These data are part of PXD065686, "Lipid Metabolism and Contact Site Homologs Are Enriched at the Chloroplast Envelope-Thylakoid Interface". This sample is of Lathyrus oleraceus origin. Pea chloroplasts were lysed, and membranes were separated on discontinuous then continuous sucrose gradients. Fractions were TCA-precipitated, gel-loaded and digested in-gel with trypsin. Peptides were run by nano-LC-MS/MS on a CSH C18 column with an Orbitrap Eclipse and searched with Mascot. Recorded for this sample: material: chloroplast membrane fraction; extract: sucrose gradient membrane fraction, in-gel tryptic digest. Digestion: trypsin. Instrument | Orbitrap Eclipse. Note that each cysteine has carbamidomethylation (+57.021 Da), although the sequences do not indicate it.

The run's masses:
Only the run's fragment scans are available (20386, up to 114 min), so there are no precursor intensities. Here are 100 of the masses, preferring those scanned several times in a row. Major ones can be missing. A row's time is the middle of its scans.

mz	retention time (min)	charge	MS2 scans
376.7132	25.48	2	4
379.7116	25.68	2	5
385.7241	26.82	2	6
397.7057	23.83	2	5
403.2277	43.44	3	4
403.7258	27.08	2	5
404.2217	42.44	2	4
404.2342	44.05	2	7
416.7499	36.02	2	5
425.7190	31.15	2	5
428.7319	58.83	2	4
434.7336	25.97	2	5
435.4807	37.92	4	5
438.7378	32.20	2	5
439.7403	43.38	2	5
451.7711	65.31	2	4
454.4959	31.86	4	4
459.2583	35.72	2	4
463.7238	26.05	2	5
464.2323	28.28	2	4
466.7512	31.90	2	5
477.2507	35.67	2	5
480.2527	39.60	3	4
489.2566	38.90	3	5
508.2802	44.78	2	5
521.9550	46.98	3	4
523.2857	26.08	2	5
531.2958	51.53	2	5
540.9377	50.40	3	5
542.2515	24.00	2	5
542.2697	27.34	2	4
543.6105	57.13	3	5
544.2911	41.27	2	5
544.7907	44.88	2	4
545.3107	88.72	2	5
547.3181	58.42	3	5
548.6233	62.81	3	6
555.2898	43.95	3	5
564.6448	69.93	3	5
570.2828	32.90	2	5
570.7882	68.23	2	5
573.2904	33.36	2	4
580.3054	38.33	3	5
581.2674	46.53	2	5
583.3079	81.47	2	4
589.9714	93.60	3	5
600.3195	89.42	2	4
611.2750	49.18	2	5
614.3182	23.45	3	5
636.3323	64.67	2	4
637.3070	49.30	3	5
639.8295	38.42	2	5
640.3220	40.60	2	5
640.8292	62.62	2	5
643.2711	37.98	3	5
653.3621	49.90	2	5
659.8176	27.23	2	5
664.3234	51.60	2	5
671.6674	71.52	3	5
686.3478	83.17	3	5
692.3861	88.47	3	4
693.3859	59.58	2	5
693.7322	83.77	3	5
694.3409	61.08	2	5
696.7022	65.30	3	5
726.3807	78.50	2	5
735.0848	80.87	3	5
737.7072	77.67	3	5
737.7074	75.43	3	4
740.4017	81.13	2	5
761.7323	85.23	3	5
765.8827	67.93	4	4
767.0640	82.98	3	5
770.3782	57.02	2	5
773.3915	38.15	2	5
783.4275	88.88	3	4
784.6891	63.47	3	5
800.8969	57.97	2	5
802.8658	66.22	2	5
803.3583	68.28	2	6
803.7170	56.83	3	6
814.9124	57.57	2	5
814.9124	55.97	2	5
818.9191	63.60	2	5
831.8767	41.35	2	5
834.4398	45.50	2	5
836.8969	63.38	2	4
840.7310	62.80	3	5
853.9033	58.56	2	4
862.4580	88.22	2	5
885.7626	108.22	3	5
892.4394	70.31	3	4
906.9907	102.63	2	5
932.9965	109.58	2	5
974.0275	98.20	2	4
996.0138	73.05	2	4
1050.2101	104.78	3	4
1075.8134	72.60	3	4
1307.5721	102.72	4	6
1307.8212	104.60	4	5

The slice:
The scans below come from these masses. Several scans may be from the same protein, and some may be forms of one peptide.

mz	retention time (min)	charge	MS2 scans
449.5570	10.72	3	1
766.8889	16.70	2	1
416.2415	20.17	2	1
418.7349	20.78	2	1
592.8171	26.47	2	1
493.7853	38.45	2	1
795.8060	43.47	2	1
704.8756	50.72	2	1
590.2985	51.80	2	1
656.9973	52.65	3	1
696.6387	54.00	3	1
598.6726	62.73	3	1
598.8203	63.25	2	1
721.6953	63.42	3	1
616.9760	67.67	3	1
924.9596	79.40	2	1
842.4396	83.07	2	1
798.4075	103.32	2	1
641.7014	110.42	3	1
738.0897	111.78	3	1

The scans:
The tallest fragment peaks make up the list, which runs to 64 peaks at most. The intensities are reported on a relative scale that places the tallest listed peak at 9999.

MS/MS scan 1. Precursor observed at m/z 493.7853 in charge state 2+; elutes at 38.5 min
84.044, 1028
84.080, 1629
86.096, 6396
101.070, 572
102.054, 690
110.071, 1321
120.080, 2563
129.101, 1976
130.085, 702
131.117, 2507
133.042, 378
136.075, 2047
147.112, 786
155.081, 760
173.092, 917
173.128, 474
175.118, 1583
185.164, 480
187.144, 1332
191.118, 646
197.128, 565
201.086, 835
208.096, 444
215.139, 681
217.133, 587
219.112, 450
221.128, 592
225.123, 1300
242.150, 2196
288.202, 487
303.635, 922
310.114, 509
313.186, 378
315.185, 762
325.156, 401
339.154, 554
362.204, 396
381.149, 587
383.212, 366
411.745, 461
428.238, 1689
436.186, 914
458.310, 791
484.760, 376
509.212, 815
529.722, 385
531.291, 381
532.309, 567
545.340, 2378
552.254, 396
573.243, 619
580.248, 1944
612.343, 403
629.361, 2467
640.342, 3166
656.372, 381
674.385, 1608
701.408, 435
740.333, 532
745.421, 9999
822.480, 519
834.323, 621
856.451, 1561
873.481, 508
Interpretation: LQAESGLLR
Reliability: very high
Interpreted peaks:
ion	m/z
y7	745.421
immonium L/I	86.096
y5	545.340
b2	242.150
y8-H2O++	428.238
y6	674.385
y1	175.118
y8-NH3	856.451
b2-NH3	225.123
immonium E-H2O	84.044
int. AE-CO	173.092
int. AE	201.086
y4	458.310
immonium E	102.054
immonium Q	101.070
y8	873.481
y2	288.202
y6-H2O	656.372
b3	313.186
Apparently also in the isolation window: VTREPGPLPGINTK (3+, m/z 493.62): y1 147.112, y3 362.204, y5 532.309, y6 629.361, b6 640.342

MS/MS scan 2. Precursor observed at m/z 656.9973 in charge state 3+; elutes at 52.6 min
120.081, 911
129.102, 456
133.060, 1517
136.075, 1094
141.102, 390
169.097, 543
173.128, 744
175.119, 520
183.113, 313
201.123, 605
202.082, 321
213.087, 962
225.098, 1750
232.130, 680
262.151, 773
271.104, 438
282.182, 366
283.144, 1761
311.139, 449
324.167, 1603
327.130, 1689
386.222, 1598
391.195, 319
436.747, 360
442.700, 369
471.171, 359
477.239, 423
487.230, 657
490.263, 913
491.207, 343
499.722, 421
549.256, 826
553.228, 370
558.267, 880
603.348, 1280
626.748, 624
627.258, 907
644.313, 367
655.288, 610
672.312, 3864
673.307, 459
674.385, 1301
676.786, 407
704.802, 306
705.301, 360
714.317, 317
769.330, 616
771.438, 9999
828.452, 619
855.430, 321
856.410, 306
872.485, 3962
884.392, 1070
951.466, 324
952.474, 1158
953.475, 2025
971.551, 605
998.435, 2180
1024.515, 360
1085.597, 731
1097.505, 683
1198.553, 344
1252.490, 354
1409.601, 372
Interpretation: SHVYANPDNVTPAIVESR
Reliability: very high
Interpreted peaks:
ion	m/z
y7	771.438
y8	872.485
b6	672.312
b9	998.435
b2	225.098
int. NPD	327.130
b3	324.167
y7++	386.222
y6	674.385
y5	603.348
immonium Y	136.075
b8	884.392
int. PD	213.087
y4	490.263
b5	558.267
b10++	549.256
y2	262.151
int. VT-CO	173.128
y10	1085.597
b10	1097.505
b4	487.230
b6-NH3	655.288
y9	971.551
int. VT	201.123
int. PA	169.097
y1	175.119
b9++	499.722
int. PA-CO	141.102
b8++	442.700
a6	644.313
int. PAI	282.182
y8++	436.747
b11	1198.553
b9-NH3++	491.207
y3	391.195
int. VT-H2O	183.113

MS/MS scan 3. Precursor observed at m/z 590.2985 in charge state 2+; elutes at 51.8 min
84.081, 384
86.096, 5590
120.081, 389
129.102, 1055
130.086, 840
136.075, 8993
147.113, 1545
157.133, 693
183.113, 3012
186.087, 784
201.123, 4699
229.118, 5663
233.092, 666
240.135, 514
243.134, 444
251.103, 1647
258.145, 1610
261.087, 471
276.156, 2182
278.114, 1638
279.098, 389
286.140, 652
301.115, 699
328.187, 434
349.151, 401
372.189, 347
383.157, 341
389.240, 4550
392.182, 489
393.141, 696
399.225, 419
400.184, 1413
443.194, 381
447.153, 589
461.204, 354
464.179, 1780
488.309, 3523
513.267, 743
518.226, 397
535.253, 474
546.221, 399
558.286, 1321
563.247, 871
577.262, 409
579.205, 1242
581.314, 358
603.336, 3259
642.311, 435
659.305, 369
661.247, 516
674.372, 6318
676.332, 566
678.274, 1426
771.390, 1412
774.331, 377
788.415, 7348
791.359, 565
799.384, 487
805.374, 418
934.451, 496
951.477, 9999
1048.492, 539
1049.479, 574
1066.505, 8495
Interpretation: IDYNADVLEK
Reliability: very high
Interpreted peaks:
ion	m/z
y8	951.477
immonium Y	136.075
y9	1066.505
y7	788.415
y6	674.372
b2	229.118
immonium L/I	86.096
a2	201.123
y3	389.240
y4	488.309
y5	603.336
y2	276.156
int. DYNA	464.179
int. DY-CO	251.103
int. YN	278.114
y2-H2O	258.145
y1	147.113
int. NADV	400.184
y7-NH3	771.390
y1-H2O	129.102
y1-NH3	130.086
int. NA	186.087
int. NAD	301.115
int. DYN	393.141
int. ADV	286.140
y9-NH3	1049.479
b7	791.359
y9-H2O	1048.492
y8-NH3	934.451
b3	392.182
int. LE	243.134
int. DVL	328.187
int. ADVL	399.225
b5	577.262
int. YNA	349.151
int. DY	279.098
immonium K-NH3	84.081
b7-NH3	774.331

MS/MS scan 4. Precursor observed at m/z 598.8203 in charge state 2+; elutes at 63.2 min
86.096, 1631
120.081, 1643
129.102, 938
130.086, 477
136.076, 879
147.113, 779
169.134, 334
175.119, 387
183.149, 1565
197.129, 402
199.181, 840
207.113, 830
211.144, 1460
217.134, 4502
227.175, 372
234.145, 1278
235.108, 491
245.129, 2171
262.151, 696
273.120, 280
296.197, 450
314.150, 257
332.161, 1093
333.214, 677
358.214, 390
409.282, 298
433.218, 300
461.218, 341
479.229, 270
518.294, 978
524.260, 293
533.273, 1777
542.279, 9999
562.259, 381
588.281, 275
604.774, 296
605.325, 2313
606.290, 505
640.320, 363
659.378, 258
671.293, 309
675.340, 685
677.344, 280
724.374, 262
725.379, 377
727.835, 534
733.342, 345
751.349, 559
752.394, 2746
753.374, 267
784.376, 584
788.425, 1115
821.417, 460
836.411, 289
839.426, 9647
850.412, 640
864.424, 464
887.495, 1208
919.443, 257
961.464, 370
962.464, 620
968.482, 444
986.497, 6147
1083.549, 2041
Interpretation: IPFSFSGQVSK
Reliability: very high
Interpreted peaks:
ion	m/z
y10++	542.279
y8	839.426
y9	986.497
int. PF-CO	217.134
y7	752.394
y6	605.325
int. PF	245.129
y10	1083.549
y10-H2O++	533.273
immonium F	120.081
immonium L/I	86.096
a2	183.149
b2	211.144
y2	234.145
int. PFS	332.161
y5	518.294
y1-H2O	129.102
int. FS-CO	207.113
y1	147.113
y3	333.214
int. FS	235.108
y1-NH3	130.086
b8	864.424
y8-H2O	821.417
y9-H2O	968.482
b3	358.214
int. SGQ	273.120
int. PFSF	479.229
int. PFS-H2O	314.150

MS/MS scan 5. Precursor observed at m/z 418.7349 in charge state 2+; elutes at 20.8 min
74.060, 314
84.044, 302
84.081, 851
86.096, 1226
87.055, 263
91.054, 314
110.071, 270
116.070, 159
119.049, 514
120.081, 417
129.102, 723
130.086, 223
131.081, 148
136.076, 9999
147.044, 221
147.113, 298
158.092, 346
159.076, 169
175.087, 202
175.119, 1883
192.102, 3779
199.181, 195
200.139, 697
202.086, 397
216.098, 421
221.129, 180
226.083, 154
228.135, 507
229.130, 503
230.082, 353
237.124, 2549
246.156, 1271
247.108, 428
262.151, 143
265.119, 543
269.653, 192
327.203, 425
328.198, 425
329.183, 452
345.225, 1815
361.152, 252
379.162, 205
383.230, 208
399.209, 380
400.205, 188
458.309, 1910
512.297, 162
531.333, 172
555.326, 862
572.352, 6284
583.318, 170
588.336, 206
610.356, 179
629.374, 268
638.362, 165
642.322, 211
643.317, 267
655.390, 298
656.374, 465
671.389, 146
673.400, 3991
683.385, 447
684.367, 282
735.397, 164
Interpretation: YTNLVAR
Reliability: very high
Interpreted peaks:
ion	m/z
immonium Y	136.076
y5	572.352
y6	673.400
a2	237.124
y4	458.309
y1	175.119
y3	345.225
y2	246.156
immonium L/I	86.096
y5-NH3	555.326
int. NL-CO	200.139
b2	265.119
int. NL	228.135
y2-NH3	229.130
y6-NH3	656.374
int. TNL	329.183
b2-H2O	247.108
int. NLV	327.203
y3-NH3	328.198
int. TN	216.098
y1-NH3	158.092
immonium T	74.060
y6-H2O	655.390
immonium N	87.055
b3-H2O	361.152
b3	379.162

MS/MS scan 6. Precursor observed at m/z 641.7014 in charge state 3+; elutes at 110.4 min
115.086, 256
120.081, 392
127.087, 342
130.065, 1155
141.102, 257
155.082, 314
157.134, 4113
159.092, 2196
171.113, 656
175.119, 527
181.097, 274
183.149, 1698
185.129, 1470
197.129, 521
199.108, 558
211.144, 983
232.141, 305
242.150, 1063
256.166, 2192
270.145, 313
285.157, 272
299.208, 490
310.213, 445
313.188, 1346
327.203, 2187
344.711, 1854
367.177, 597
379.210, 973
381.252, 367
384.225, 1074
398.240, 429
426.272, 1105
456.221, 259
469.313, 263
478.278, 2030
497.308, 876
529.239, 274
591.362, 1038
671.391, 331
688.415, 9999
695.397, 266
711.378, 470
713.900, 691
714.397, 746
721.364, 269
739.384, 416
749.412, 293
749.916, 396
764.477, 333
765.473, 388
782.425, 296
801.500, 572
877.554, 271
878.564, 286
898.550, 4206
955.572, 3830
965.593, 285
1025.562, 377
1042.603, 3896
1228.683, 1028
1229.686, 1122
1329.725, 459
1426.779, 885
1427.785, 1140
Interpretation: AIAAVAPTWSGPLPIVFGR
Reliability: very high
Interpreted peaks:
ion	m/z
y6	688.415
y8	898.550
a2	157.134
y10	1042.603
y9	955.572
immonium W	159.092
b3	256.166
b4	327.203
y4	478.278
y6++	344.711
int. PL-CO	183.149
b2	185.129
int. AAVA	313.188
y13 13C	1427.785
y11 13C	1229.686
b5	426.272
int. AAV	242.150
y5	591.362
y11	1228.683
int. PL	211.144
y3	379.210
y13	1426.779
b6	497.308
y13++ 13C	714.397
y13++	713.900
int. AV	171.113
y7	801.500
int. PT	199.108
y1	175.119
a4	299.208
y12	1329.725
int. PIV	310.213
y14++ 13C	749.916
immonium F	120.081
int. GP-CO	127.087
y6-NH3	671.391
int. GP	155.082
int. APT	270.145
y2	232.141
y14++	749.412
int. PT-H2O	181.097
int. PTWSG	529.239
a6	469.313
int. APTW	456.221

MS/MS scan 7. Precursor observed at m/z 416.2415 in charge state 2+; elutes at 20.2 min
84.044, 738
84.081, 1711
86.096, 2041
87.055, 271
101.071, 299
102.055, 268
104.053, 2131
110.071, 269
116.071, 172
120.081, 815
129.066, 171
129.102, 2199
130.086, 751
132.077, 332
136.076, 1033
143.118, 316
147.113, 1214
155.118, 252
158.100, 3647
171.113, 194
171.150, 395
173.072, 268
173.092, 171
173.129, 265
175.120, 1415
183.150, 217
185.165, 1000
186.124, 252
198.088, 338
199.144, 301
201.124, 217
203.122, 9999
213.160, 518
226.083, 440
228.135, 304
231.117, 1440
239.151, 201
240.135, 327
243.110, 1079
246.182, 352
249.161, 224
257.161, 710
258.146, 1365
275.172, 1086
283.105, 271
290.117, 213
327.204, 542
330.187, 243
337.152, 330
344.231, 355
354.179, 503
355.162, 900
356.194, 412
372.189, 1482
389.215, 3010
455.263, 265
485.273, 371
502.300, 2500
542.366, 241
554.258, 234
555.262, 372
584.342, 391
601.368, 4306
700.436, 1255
Interpretation: MVVINQK
Reliability: very high
Interpreted peaks:
ion	m/z
a2	203.122
y5	601.368
y3	389.215
y4	502.300
y1-H2O	129.102
immonium M	104.053
immonium L/I	86.096
immonium K-NH3	84.081
y3-NH3	372.189
b2	231.117
y2-NH3	258.146
y6	700.436
y1	147.113
y2	275.172
int. NQ	243.110
int. VI-CO	185.165
y1-NH3	130.086
immonium Q-NH3	84.044
y2-H2O	257.161
int. VIN	327.204
int. VI	213.160
int. INQ	356.194
int. VV-CO	171.150
y5-NH3	584.342
y4-NH3	485.273
int. IN	228.135
int. VV	199.144
immonium Q	101.071
immonium N	87.055
int. VINQ	455.263
b3	330.187

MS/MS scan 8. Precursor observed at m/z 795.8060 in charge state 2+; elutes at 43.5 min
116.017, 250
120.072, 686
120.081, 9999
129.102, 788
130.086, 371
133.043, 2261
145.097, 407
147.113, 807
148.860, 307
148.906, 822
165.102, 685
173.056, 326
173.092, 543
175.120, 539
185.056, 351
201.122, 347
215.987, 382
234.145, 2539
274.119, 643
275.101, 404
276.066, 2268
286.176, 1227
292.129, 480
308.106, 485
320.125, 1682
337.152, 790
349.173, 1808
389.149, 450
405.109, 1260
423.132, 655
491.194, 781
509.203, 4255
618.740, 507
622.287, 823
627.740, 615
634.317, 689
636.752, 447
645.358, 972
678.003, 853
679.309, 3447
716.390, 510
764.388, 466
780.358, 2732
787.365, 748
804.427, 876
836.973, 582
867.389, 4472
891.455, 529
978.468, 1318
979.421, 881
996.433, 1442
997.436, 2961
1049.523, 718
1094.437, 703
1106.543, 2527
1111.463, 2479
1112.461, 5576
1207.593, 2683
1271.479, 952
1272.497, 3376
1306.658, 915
Interpretation: DGFCDESTGLCDSK
Reliability: very high
Interpreted peaks:
ion	m/z
immonium F	120.081
y8	867.389
y4	509.203
y6	679.309
y7	780.358
y2	234.145
y10	1111.463
int. CD	276.066
immonium C(cam)	133.043
y3	349.173
b3	320.125
y9	996.433
int. CDE	405.109
y11	1271.479
y5	622.287
y1	147.113
y1-H2O	129.102
y4-H2O	491.194
y10-NH3	1094.437
int. FCD	423.132
y11-NH3++	627.740
int. FC	308.106
a3	292.129
int. LCD	389.149
y1-NH3	130.086
b2	173.056

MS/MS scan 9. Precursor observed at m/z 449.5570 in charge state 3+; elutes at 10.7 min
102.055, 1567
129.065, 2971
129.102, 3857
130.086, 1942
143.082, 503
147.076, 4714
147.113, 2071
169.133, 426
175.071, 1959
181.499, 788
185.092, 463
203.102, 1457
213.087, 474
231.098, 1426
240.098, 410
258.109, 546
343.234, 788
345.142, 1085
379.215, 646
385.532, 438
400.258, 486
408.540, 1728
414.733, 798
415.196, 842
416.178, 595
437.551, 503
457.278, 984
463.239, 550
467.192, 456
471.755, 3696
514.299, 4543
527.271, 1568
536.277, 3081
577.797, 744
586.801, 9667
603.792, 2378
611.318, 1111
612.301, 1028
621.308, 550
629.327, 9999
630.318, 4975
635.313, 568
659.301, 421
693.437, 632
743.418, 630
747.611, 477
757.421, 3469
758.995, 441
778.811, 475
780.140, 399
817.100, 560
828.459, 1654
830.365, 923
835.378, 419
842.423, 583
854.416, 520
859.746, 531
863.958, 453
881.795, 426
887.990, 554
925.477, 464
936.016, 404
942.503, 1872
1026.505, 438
Interpretation: no reliable match

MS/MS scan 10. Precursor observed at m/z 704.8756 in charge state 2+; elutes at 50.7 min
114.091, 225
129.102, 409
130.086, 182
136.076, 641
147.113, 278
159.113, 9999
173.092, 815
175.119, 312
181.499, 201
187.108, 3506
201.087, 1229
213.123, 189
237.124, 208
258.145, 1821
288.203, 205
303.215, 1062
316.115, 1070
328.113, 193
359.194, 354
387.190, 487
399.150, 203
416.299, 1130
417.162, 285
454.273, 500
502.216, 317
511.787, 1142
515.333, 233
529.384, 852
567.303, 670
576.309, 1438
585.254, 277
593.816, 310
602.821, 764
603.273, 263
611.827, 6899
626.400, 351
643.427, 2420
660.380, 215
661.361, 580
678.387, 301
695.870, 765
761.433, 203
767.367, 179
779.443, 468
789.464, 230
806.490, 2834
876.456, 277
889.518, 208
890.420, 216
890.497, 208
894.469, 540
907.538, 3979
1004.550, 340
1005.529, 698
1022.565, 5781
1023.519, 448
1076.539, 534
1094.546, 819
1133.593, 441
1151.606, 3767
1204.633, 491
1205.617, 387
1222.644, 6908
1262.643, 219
Interpretation: SVAEDTYNILRK
Reliability: very high
Interpreted peaks:
ion	m/z
a2	159.113
y10	1222.644
y10++	611.827
y8	1022.565
y7	907.538
y9	1151.606
b2	187.108
y6	806.490
y5	643.427
b3	258.145
y9++	576.309
int. AE	201.087
y8++	511.787
y3	416.299
int. AED	316.115
y2	303.215
y4	529.384
int. AE-CO	173.092
p-H2O++	695.870
y10-H2O++	602.821
y9-H2O++	567.303
immonium Y	136.076
y11++	661.361
y7++	454.273
y10-H2O	1204.633
b4	387.190
y9-H2O	1133.593
y1-H2O	129.102
y10-NH3	1205.617
a4	359.194
y5-NH3	626.400
y8-H2O	1004.550
b5	502.216
int. AEDT	417.162
y1	147.113
b6-H2O	585.254
y6-NH3	789.464
b11	1262.643
y1-NH3	130.086

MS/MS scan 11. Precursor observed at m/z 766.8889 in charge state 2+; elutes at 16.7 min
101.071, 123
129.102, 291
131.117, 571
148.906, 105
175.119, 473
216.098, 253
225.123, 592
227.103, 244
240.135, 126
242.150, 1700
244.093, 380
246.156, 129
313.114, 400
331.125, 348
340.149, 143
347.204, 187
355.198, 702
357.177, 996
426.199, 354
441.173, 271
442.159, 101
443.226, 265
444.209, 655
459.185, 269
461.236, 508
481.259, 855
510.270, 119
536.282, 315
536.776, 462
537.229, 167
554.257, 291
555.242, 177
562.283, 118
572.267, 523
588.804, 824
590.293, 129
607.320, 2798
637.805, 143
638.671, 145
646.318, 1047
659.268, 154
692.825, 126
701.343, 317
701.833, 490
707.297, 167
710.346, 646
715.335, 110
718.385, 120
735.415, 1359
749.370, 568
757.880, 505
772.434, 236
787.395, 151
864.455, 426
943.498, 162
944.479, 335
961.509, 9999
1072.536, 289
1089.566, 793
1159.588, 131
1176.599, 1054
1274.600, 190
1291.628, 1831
Interpretation: LQDSQPEKPYTAR
Reliability: very high
Interpreted peaks:
ion	m/z
y8	961.509
y5	607.320
y11	1291.628
b2	242.150
y6	735.415
y10	1176.599
y11++	646.318
b3	357.177
y8++	481.259
y10++	588.804
y9	1089.566
int. PEK	355.198
b4	444.209
y12++	710.346
b2-NH3	225.123
b5	572.267
p-H2O++	757.880
y12-NH3++	701.833
y1	175.119
y9-NH3++	536.776
y7	864.455
int. QDS-H2O	313.114
int. QD	244.093
b4-H2O	426.199
int. QDS	331.125
y8-NH3	944.479
y12-H2O++	701.343
y9-H2O++	536.282
b5-H2O	554.257
y9-NH3	1072.536
int. QDSQ	459.185
int. SQ	216.098
int. PE	227.103
y11-NH3	1274.600
y3	347.204
b5-NH3	555.242
y8-H2O	943.498
b3-NH3	340.149
y11-NH3++	637.805
y2	246.156
y5-NH3	590.293
immonium Q	101.071
y6-NH3	718.385
y4	510.270

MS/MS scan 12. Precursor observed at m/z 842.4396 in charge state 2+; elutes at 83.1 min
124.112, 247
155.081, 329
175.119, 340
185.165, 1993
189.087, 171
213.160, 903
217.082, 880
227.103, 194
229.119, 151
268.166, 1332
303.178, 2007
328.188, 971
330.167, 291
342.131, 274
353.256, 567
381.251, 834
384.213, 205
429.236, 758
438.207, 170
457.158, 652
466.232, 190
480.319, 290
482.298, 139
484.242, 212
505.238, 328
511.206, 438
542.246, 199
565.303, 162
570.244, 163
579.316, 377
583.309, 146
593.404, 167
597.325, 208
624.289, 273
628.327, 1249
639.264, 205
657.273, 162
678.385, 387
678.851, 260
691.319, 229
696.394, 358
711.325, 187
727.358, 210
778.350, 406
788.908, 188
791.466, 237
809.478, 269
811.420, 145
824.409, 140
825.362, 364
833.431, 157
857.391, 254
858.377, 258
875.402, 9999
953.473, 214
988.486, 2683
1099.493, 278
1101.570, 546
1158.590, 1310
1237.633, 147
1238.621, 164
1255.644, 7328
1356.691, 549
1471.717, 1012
Interpretation: VIDTPGLLPSWSDQR
Reliability: very high
Interpreted peaks:
ion	m/z
y7	875.402
y11	1255.644
y8	988.486
y2	303.178
a2	185.165
int. PGL	268.166
y10	1158.590
y11++	628.327
y13	1471.717
b3	328.188
b2	213.160
int. DT	217.082
int. PGLL	381.251
b4	429.236
y12	1356.691
y9	1101.570
y6	778.350
b7-H2O	678.385
b7	696.394
y1	175.119
int. PG	155.081
y4	505.238
int. IDT	330.167
b8	809.478
y12++	678.851
y7-NH3	858.377
y7-H2O	857.391
b8-H2O	791.466
y5	691.319
y13-H2O++	727.358
int. DT-CO	189.087
y7++	438.207
y11-NH3	1238.621
b6-H2O	565.303
p-H2O++	833.431
int. ID	229.119
y11-H2O	1237.633
b6	583.309

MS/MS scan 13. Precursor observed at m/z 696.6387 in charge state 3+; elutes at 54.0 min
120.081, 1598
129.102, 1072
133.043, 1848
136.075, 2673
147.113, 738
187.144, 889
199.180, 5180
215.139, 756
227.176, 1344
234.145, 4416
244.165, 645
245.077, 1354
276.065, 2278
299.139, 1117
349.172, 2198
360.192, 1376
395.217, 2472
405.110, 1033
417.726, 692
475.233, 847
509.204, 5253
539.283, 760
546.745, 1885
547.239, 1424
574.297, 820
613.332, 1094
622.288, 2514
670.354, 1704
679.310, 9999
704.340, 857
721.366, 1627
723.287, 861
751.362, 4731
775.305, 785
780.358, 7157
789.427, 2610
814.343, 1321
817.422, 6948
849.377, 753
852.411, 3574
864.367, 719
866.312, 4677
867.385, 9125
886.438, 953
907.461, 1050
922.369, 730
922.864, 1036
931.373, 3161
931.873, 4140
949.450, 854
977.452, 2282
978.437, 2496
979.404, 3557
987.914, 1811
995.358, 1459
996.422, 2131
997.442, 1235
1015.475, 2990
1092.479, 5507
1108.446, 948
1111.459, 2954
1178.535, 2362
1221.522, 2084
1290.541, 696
Against scan 8, the neutral mass is about 497.30 Da heavier. The peaks in common include that scan's y2, y3, y4, y5, y6, y7, y8 and y10. Shifted by that mass: scan 8's b2 to 670.354 (b6 here), b3 to 817.422 (b7 here).
Interpretation: LLDRDGFCDESTGLCDSK
Reliability: very high
Interpreted peaks:
ion	m/z
y6	679.310
y8	867.385
y7	780.358
b7	817.422
b9	1092.479
y4	509.204
a2	199.180
y2	234.145
y16++ 13C	931.873
y9-NH3	979.404
y16++	931.373
y10	1111.459
a7	789.427
y5	622.288
b8	977.452
int. CD	276.065
y3	349.172
b10	1221.522
b9++	546.745
immonium C(cam)	133.043
y17++	987.914
b6	670.354
immonium F	120.081
int. DE	245.077
b2	227.176
b5	613.332
y1-H2O	129.102
y16-NH3++	922.864
int. CDE	405.110
y8-H2O	849.377
y1	147.113
y16-H2O++	922.369
b11-H2O	1290.541
Apparently also in the isolation window: LTYYTPDYQTK (2+, m/z 696.84): b2 215.139, y4 539.283, y6 751.362, y7 852.411, y8 1015.475, y9 1178.535

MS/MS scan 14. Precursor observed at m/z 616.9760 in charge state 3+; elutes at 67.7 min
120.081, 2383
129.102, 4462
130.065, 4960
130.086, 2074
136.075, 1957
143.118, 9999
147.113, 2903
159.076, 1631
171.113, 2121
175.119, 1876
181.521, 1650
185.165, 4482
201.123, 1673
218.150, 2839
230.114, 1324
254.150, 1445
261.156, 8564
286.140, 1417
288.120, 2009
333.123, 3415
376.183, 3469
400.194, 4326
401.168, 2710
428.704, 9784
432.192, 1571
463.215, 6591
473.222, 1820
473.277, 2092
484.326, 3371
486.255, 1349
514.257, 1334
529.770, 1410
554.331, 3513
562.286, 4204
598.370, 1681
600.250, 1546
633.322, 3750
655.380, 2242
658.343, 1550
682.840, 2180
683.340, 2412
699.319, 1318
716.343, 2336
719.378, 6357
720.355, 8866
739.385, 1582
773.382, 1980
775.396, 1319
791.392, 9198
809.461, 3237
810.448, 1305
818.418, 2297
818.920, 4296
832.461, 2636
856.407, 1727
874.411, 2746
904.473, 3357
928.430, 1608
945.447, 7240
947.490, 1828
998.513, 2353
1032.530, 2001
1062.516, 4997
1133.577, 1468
Interpretation: NAM[+15.9949]VGGAVTGALASAVSN[+0.9840]NK
Reliability: high
Interpreted peaks:
ion	m/z
int. AV-CO	143.118
y8	791.392
y7	720.355
y2	261.156
b11	945.447
y4	463.215
y1-H2O	129.102
y5	562.286
y6	633.322
y3	376.183
b3	333.123
y9	904.473
y1	147.113
b10	874.411
b8	716.343
int. AV	171.113
y1-NH3	130.086
y11	1032.530
y8-H2O	773.382
b10-H2O	856.407
int. VT	201.123
int. TG	159.076
b11-NH3	928.430
b4	432.192
b7-NH3	600.250
y12	1133.577
int. TGA	230.114
b8-NH3	699.319

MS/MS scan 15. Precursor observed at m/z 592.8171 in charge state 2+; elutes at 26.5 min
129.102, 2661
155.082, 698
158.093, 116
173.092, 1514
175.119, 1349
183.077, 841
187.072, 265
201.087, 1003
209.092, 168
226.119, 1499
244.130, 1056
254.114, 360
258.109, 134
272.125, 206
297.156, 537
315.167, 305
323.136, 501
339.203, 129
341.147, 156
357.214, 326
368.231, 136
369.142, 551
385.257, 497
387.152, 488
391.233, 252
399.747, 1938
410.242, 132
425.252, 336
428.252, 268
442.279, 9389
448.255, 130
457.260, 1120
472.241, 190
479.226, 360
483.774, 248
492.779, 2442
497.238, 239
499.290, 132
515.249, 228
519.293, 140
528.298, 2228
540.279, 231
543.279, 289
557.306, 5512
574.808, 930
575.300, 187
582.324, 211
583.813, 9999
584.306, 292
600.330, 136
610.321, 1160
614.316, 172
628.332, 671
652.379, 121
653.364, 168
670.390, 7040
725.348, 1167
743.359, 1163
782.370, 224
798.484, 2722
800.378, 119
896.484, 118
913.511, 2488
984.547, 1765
Interpretation: EAADKLDGPLR
Reliability: very high
Interpreted peaks:
ion	m/z
p-H2O++	583.813
y4	442.279
y6	670.390
y5	557.306
y7	798.484
y8	913.511
y9++	492.779
y10++	528.298
y7++	399.747
y9	984.547
a2	173.092
y1	175.119
b7-H2O	725.348
b7	743.359
b6-H2O	610.321
y8++	457.260
a3	244.130
b2	201.087
b2-H2O	183.077
int. GP	155.082
b6	628.332
b4-H2O	369.142
y3	385.257
b4	387.152
b3-H2O	254.114
y4-NH3	425.252
int. DKL	357.214
int. ADK	315.167
p-NH3++	584.306
int. ADKL	428.252
int. AD	187.072
y7-NH3++	391.233
y9-H2O++	483.774
b5-H2O	497.238
y5-NH3	540.279
b5	515.249
b8-H2O	782.370
b3	272.125
int. DKLD	472.241
y6-NH3	653.364
y10-H2O++	519.293
y3-NH3	368.231
int. AAD	258.109
y8-H2O++	448.255
y6-H2O	652.379
b8	800.378
y8-NH3	896.484
y1-NH3	158.093

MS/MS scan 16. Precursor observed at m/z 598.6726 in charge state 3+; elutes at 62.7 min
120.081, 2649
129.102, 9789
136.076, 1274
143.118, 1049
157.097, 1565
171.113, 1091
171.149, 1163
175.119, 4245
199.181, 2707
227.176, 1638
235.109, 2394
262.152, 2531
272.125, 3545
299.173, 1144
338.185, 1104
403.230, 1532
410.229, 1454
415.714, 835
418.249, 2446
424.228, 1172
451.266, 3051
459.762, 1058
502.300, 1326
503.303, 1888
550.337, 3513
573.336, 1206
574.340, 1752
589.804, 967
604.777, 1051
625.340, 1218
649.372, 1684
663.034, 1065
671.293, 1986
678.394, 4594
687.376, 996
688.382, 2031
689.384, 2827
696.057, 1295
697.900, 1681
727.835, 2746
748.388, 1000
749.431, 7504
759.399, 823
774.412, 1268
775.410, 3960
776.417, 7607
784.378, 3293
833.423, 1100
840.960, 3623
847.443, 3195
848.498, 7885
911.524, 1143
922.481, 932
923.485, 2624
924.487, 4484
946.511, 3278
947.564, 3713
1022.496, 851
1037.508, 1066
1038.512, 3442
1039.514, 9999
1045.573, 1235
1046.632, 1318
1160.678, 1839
Interpretation: LGQTPHNVVVAQVLYR
Reliability: very high
Interpreted peaks:
ion	m/z
y7	848.498
y6	749.431
y5	678.394
y1	175.119
y8	947.564
y15++	840.960
y4	550.337
b9	946.511
b8	847.443
y3	451.266
y12-NH3++	689.384
y10	1160.678
y11++	649.372
y12++	697.900
y9	1046.632
immonium Y	136.076
b10	1045.573
b8++	424.228
b3	299.173
y2	338.185
b2	171.113
a2	143.118
b8-NH3++	415.714

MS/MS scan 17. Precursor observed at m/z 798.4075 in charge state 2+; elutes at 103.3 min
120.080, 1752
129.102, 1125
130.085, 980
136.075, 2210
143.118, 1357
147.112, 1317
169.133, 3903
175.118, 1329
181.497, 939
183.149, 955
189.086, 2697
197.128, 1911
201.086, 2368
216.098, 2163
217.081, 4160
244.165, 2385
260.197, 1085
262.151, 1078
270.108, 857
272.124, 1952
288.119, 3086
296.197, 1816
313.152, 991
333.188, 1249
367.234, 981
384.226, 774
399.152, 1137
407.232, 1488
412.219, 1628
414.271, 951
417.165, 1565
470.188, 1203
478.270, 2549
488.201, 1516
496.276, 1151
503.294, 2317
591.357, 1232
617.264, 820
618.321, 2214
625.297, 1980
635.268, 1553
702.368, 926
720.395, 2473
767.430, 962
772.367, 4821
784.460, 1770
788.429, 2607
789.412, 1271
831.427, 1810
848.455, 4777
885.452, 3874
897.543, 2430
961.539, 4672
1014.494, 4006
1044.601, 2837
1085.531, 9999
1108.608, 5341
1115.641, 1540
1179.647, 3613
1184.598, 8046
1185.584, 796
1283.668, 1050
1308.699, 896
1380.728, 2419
Interpretation: TNPVVAEIFSLM[+31.9898]SR
Reliability: high
Interpreted peaks:
ion	m/z
y9	1085.531
y10	1184.598
y6	772.367
y8	1014.494
y7	885.452
y12	1380.728
b2	216.098
y5	625.297
int. PVV	296.197
immonium F	120.080
b4	412.219
y1	175.118
int. PVVAE	496.276
y2	262.151
y11	1283.668
b3	313.152
int. PVVA	367.234
a4	384.226
Apparently also in the isolation window: SEAEAFIQEIAM[+15.9949]LK (2+, m/z 798.40): y1 147.112, b2 217.081, y2 260.197, b3 288.119, y3 407.232, b4 417.165, y4 478.270, b5 488.201, y5 591.357, b6 635.268, y6 720.395, y7 848.455, y8 961.539, y9 1108.608, y10 1179.647

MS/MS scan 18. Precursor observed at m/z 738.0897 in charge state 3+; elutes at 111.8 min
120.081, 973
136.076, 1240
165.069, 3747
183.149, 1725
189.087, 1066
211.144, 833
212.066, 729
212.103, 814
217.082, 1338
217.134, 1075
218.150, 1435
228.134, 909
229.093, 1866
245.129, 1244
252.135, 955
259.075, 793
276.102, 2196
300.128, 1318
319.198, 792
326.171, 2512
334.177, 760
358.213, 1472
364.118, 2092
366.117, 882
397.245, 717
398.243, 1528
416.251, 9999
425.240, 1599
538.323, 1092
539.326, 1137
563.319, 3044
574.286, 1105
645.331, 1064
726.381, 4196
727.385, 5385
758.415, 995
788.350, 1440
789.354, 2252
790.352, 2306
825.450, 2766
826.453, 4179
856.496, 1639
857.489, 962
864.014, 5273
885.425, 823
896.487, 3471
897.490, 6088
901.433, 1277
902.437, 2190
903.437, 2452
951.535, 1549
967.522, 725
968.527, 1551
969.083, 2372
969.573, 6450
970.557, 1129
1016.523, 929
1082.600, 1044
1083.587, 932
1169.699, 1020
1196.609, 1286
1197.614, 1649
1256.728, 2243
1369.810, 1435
Interpretation: M[+15.9949]QPLPFLLSSLLQSRPQLK
Reliability: high
Interpreted peaks:
ion	m/z
y8	969.573
y15++	864.014
y17++	969.083
y11	1256.728
b2	276.102
y7	856.496
b17-NH3++	968.527
int. LPF	358.213
y12	1369.810
y10	1169.699
immonium F	120.081
b2-CH4SO	212.103
b2-NH3	259.075
Apparently also in the isolation window: SEM[+15.9949]PLDVLINNAAVYFPTAK (3+, m/z 737.05): b2 217.082, y2 218.150, y3 319.198, b3 364.118, y4 416.251, y5 563.319, y6 726.381, b7 788.350, y7 825.450, y8 896.487, b8 901.433, y9 967.522

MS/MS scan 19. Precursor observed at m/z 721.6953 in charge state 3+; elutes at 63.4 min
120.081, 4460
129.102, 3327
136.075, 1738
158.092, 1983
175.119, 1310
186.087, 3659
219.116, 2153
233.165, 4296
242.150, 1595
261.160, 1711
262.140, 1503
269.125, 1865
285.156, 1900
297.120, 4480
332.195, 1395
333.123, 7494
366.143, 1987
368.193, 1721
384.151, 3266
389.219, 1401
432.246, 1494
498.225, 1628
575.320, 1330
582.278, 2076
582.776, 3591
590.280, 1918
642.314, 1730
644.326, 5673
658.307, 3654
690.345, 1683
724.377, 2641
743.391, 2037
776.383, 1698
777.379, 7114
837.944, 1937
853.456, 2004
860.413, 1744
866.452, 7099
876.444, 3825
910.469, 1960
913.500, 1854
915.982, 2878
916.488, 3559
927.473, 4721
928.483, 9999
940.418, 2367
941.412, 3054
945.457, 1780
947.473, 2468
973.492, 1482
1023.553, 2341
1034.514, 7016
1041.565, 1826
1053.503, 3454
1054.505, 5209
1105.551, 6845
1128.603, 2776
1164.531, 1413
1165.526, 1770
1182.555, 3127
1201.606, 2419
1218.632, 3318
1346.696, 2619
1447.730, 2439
Compared with scan 14, this peptide measures about 314.16 Da heavier. The peaks in common include scan 14's b3 and b11. Moved by the same mass: scan 14's y2 to 575.320 (y5 here), y3 to 690.345 (y6 here), y4 to 777.379 (y7 here), y5 to 876.444 (y8 here), y6 to 947.473 (y9 here).
Interpretation: NAM[+15.9949]VGGAVTGALASAVSN[+0.9840]NKADK
Reliability: high
Also possible: NAM[+15.9949]VGGAVTGALASAVSNN[+0.9840]KADK, very low
Interpreted peaks, taking the likeliest candidate:
ion	m/z
b3	333.123
y7	777.379
y19++	866.452
y10	1034.514
y11	1105.551
y8	876.444
b2	186.087
y20++ 13C	916.488
y1-H2O	129.102
y12	1218.632
y20++	915.982
y15++	724.377
y14	1346.696
y9	947.473
y15	1447.730
y12-NH3	1201.606
a2	158.092
y18++	837.944
int. VGGA	285.156
b3-CH4SO	269.125
b11	945.457
b4-CH4SO	368.193
y6	690.345
int. GAL	242.150
y2	262.140
y5	575.320

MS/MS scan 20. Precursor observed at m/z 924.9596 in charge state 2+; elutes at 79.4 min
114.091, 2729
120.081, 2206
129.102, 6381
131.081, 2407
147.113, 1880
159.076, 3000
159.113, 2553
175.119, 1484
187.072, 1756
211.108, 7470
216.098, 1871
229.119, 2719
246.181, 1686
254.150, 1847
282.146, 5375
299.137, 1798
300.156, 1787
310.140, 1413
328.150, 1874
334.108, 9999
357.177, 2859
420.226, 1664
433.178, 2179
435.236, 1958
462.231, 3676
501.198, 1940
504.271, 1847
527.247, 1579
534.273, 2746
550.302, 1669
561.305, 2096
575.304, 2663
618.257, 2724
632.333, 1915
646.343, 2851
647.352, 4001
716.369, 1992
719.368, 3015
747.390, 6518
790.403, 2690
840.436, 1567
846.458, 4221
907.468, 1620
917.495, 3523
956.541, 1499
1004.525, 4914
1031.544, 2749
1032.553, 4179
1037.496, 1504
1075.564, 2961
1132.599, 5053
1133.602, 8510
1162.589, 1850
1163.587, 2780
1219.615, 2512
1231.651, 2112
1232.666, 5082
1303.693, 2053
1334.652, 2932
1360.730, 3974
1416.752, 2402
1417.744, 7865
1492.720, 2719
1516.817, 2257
Interpretation: N[+0.9840]AM[+15.9949]VGGAVTGALASAVSNNK
Reliability: very high
Interpreted peaks:
ion	m/z
b3	334.108
y1-H2O	129.102
y12	1132.599
y4	462.231
y7	719.368
a2	159.076
y11	1031.544
b7	618.257
y8	790.403
y16	1416.752
b4	433.178
y13	1231.651
y5	561.305
y6	632.333
y1	147.113
b2	187.072

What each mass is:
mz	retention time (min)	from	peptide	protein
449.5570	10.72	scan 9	unknown	-
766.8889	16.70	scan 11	LQDSQPEKPYTAR	AIG1-type G domain-containing protein (A0A9D4WIU8)
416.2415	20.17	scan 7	MVVINQK	magnesium-protoporphyrin IX monomethyl ester (oxidative) cyclase (A0A9D4XUV2)
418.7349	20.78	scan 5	YTNLVAR	AIG1-type G domain-containing protein (A0A9D4WIU8)
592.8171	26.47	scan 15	EAADKLDGPLR	magnesium-protoporphyrin IX monomethyl ester (oxidative) cyclase (A0A9D4XUV2)
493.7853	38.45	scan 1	LQAESGLLR	Uncharacterized protein (A0A9D4W7T9)
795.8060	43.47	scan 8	DGFCDESTGLCDSK	Thylakoid lumenal protein TL20.3, chloroplastic (A0A9D4YLC0)
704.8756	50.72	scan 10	SVAEDTYNILRK	Outer envelope pore protein 16 (A0A9D4X498)
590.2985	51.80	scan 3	IDYNADVLEK	AB hydrolase-1 domain-containing protein (A0A9D4X8V8)
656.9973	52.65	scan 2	SHVYANPDNVTPAIVESR	AB hydrolase-1 domain-containing protein (A0A9D4X8V8)
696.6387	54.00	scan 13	LLDRDGFCDESTGLCDSK	Thylakoid lumenal protein TL20.3, chloroplastic (A0A9D4YLC0)
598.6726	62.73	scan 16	LGQTPHNVVVAQVLYR	AIG1-type G domain-containing protein (A0A9D4WIU8)
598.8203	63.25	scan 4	IPFSFSGQVSK	AIG1-type G domain-containing protein (A0A9D4WIU8)
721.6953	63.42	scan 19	NAM[+15.9949]VGGAVTGALASAVSN[+0.9840]NKADK (site uncertain)	Outer envelope pore protein 16 (A0A9D4X498)
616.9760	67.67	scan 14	NAM[+15.9949]VGGAVTGALASAVSN[+0.9840]NK	Outer envelope pore protein 16 (A0A9D4X498)
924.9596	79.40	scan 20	N[+0.9840]AM[+15.9949]VGGAVTGALASAVSNNK	Outer envelope pore protein 16 (A0A9D4X498)
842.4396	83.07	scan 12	VIDTPGLLPSWSDQR	AIG1-type G domain-containing protein (A0A9D4WIU8)
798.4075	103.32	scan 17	TNPVVAEIFSLM[+31.9898]SR	magnesium-protoporphyrin IX monomethyl ester (oxidative) cyclase (A0A9D4XUV2)
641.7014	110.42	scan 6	AIAAVAPTWSGPLPIVFGR	AB hydrolase-1 domain-containing protein (A0A9D4X8V8)
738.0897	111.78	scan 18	M[+15.9949]QPLPFLLSSLLQSRPQLK	AIG1-type G domain-containing protein (A0A9D4WIU8)

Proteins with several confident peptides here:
- Scans 2, 3 and 6: 3 peptides of AB hydrolase-1 domain-containing protein (KIW84_041668, A0A9D4X8V8). These scans cover residues 136-145, 190-208 and 249-266 of its 370 residues.
- Scans 4, 5, 11, 12, 16 and 18: 6 peptides of AIG1-type G domain-containing protein (KIW84_050072, A0A9D4WIU8). These scans cover residues 470-485, 578-592, 745-757, 760-778, 948-958 and 1106-1112 of its 1158 residues.
- Scans 7, 15 and 17: 3 peptides of magnesium-protoporphyrin IX monomethyl ester (oxidative) cyclase (KIW84_032779, A0A9D4XUV2). These scans cover residues 114-124, 155-168 and 344-350 of its 404 residues.
- Scans 8 and 13: 2 peptides of Thylakoid lumenal protein TL20.3, chloroplastic (KIW84_025236, A0A9D4YLC0). These scans cover residues 244-261 of its 261 residues.
- Scans 10, 14, 19 and 20: 3 peptides of Outer envelope pore protein 16 (KIW84_057846, A0A9D4X498). These scans cover residues 44-55 and 102-124 of its 146 residues.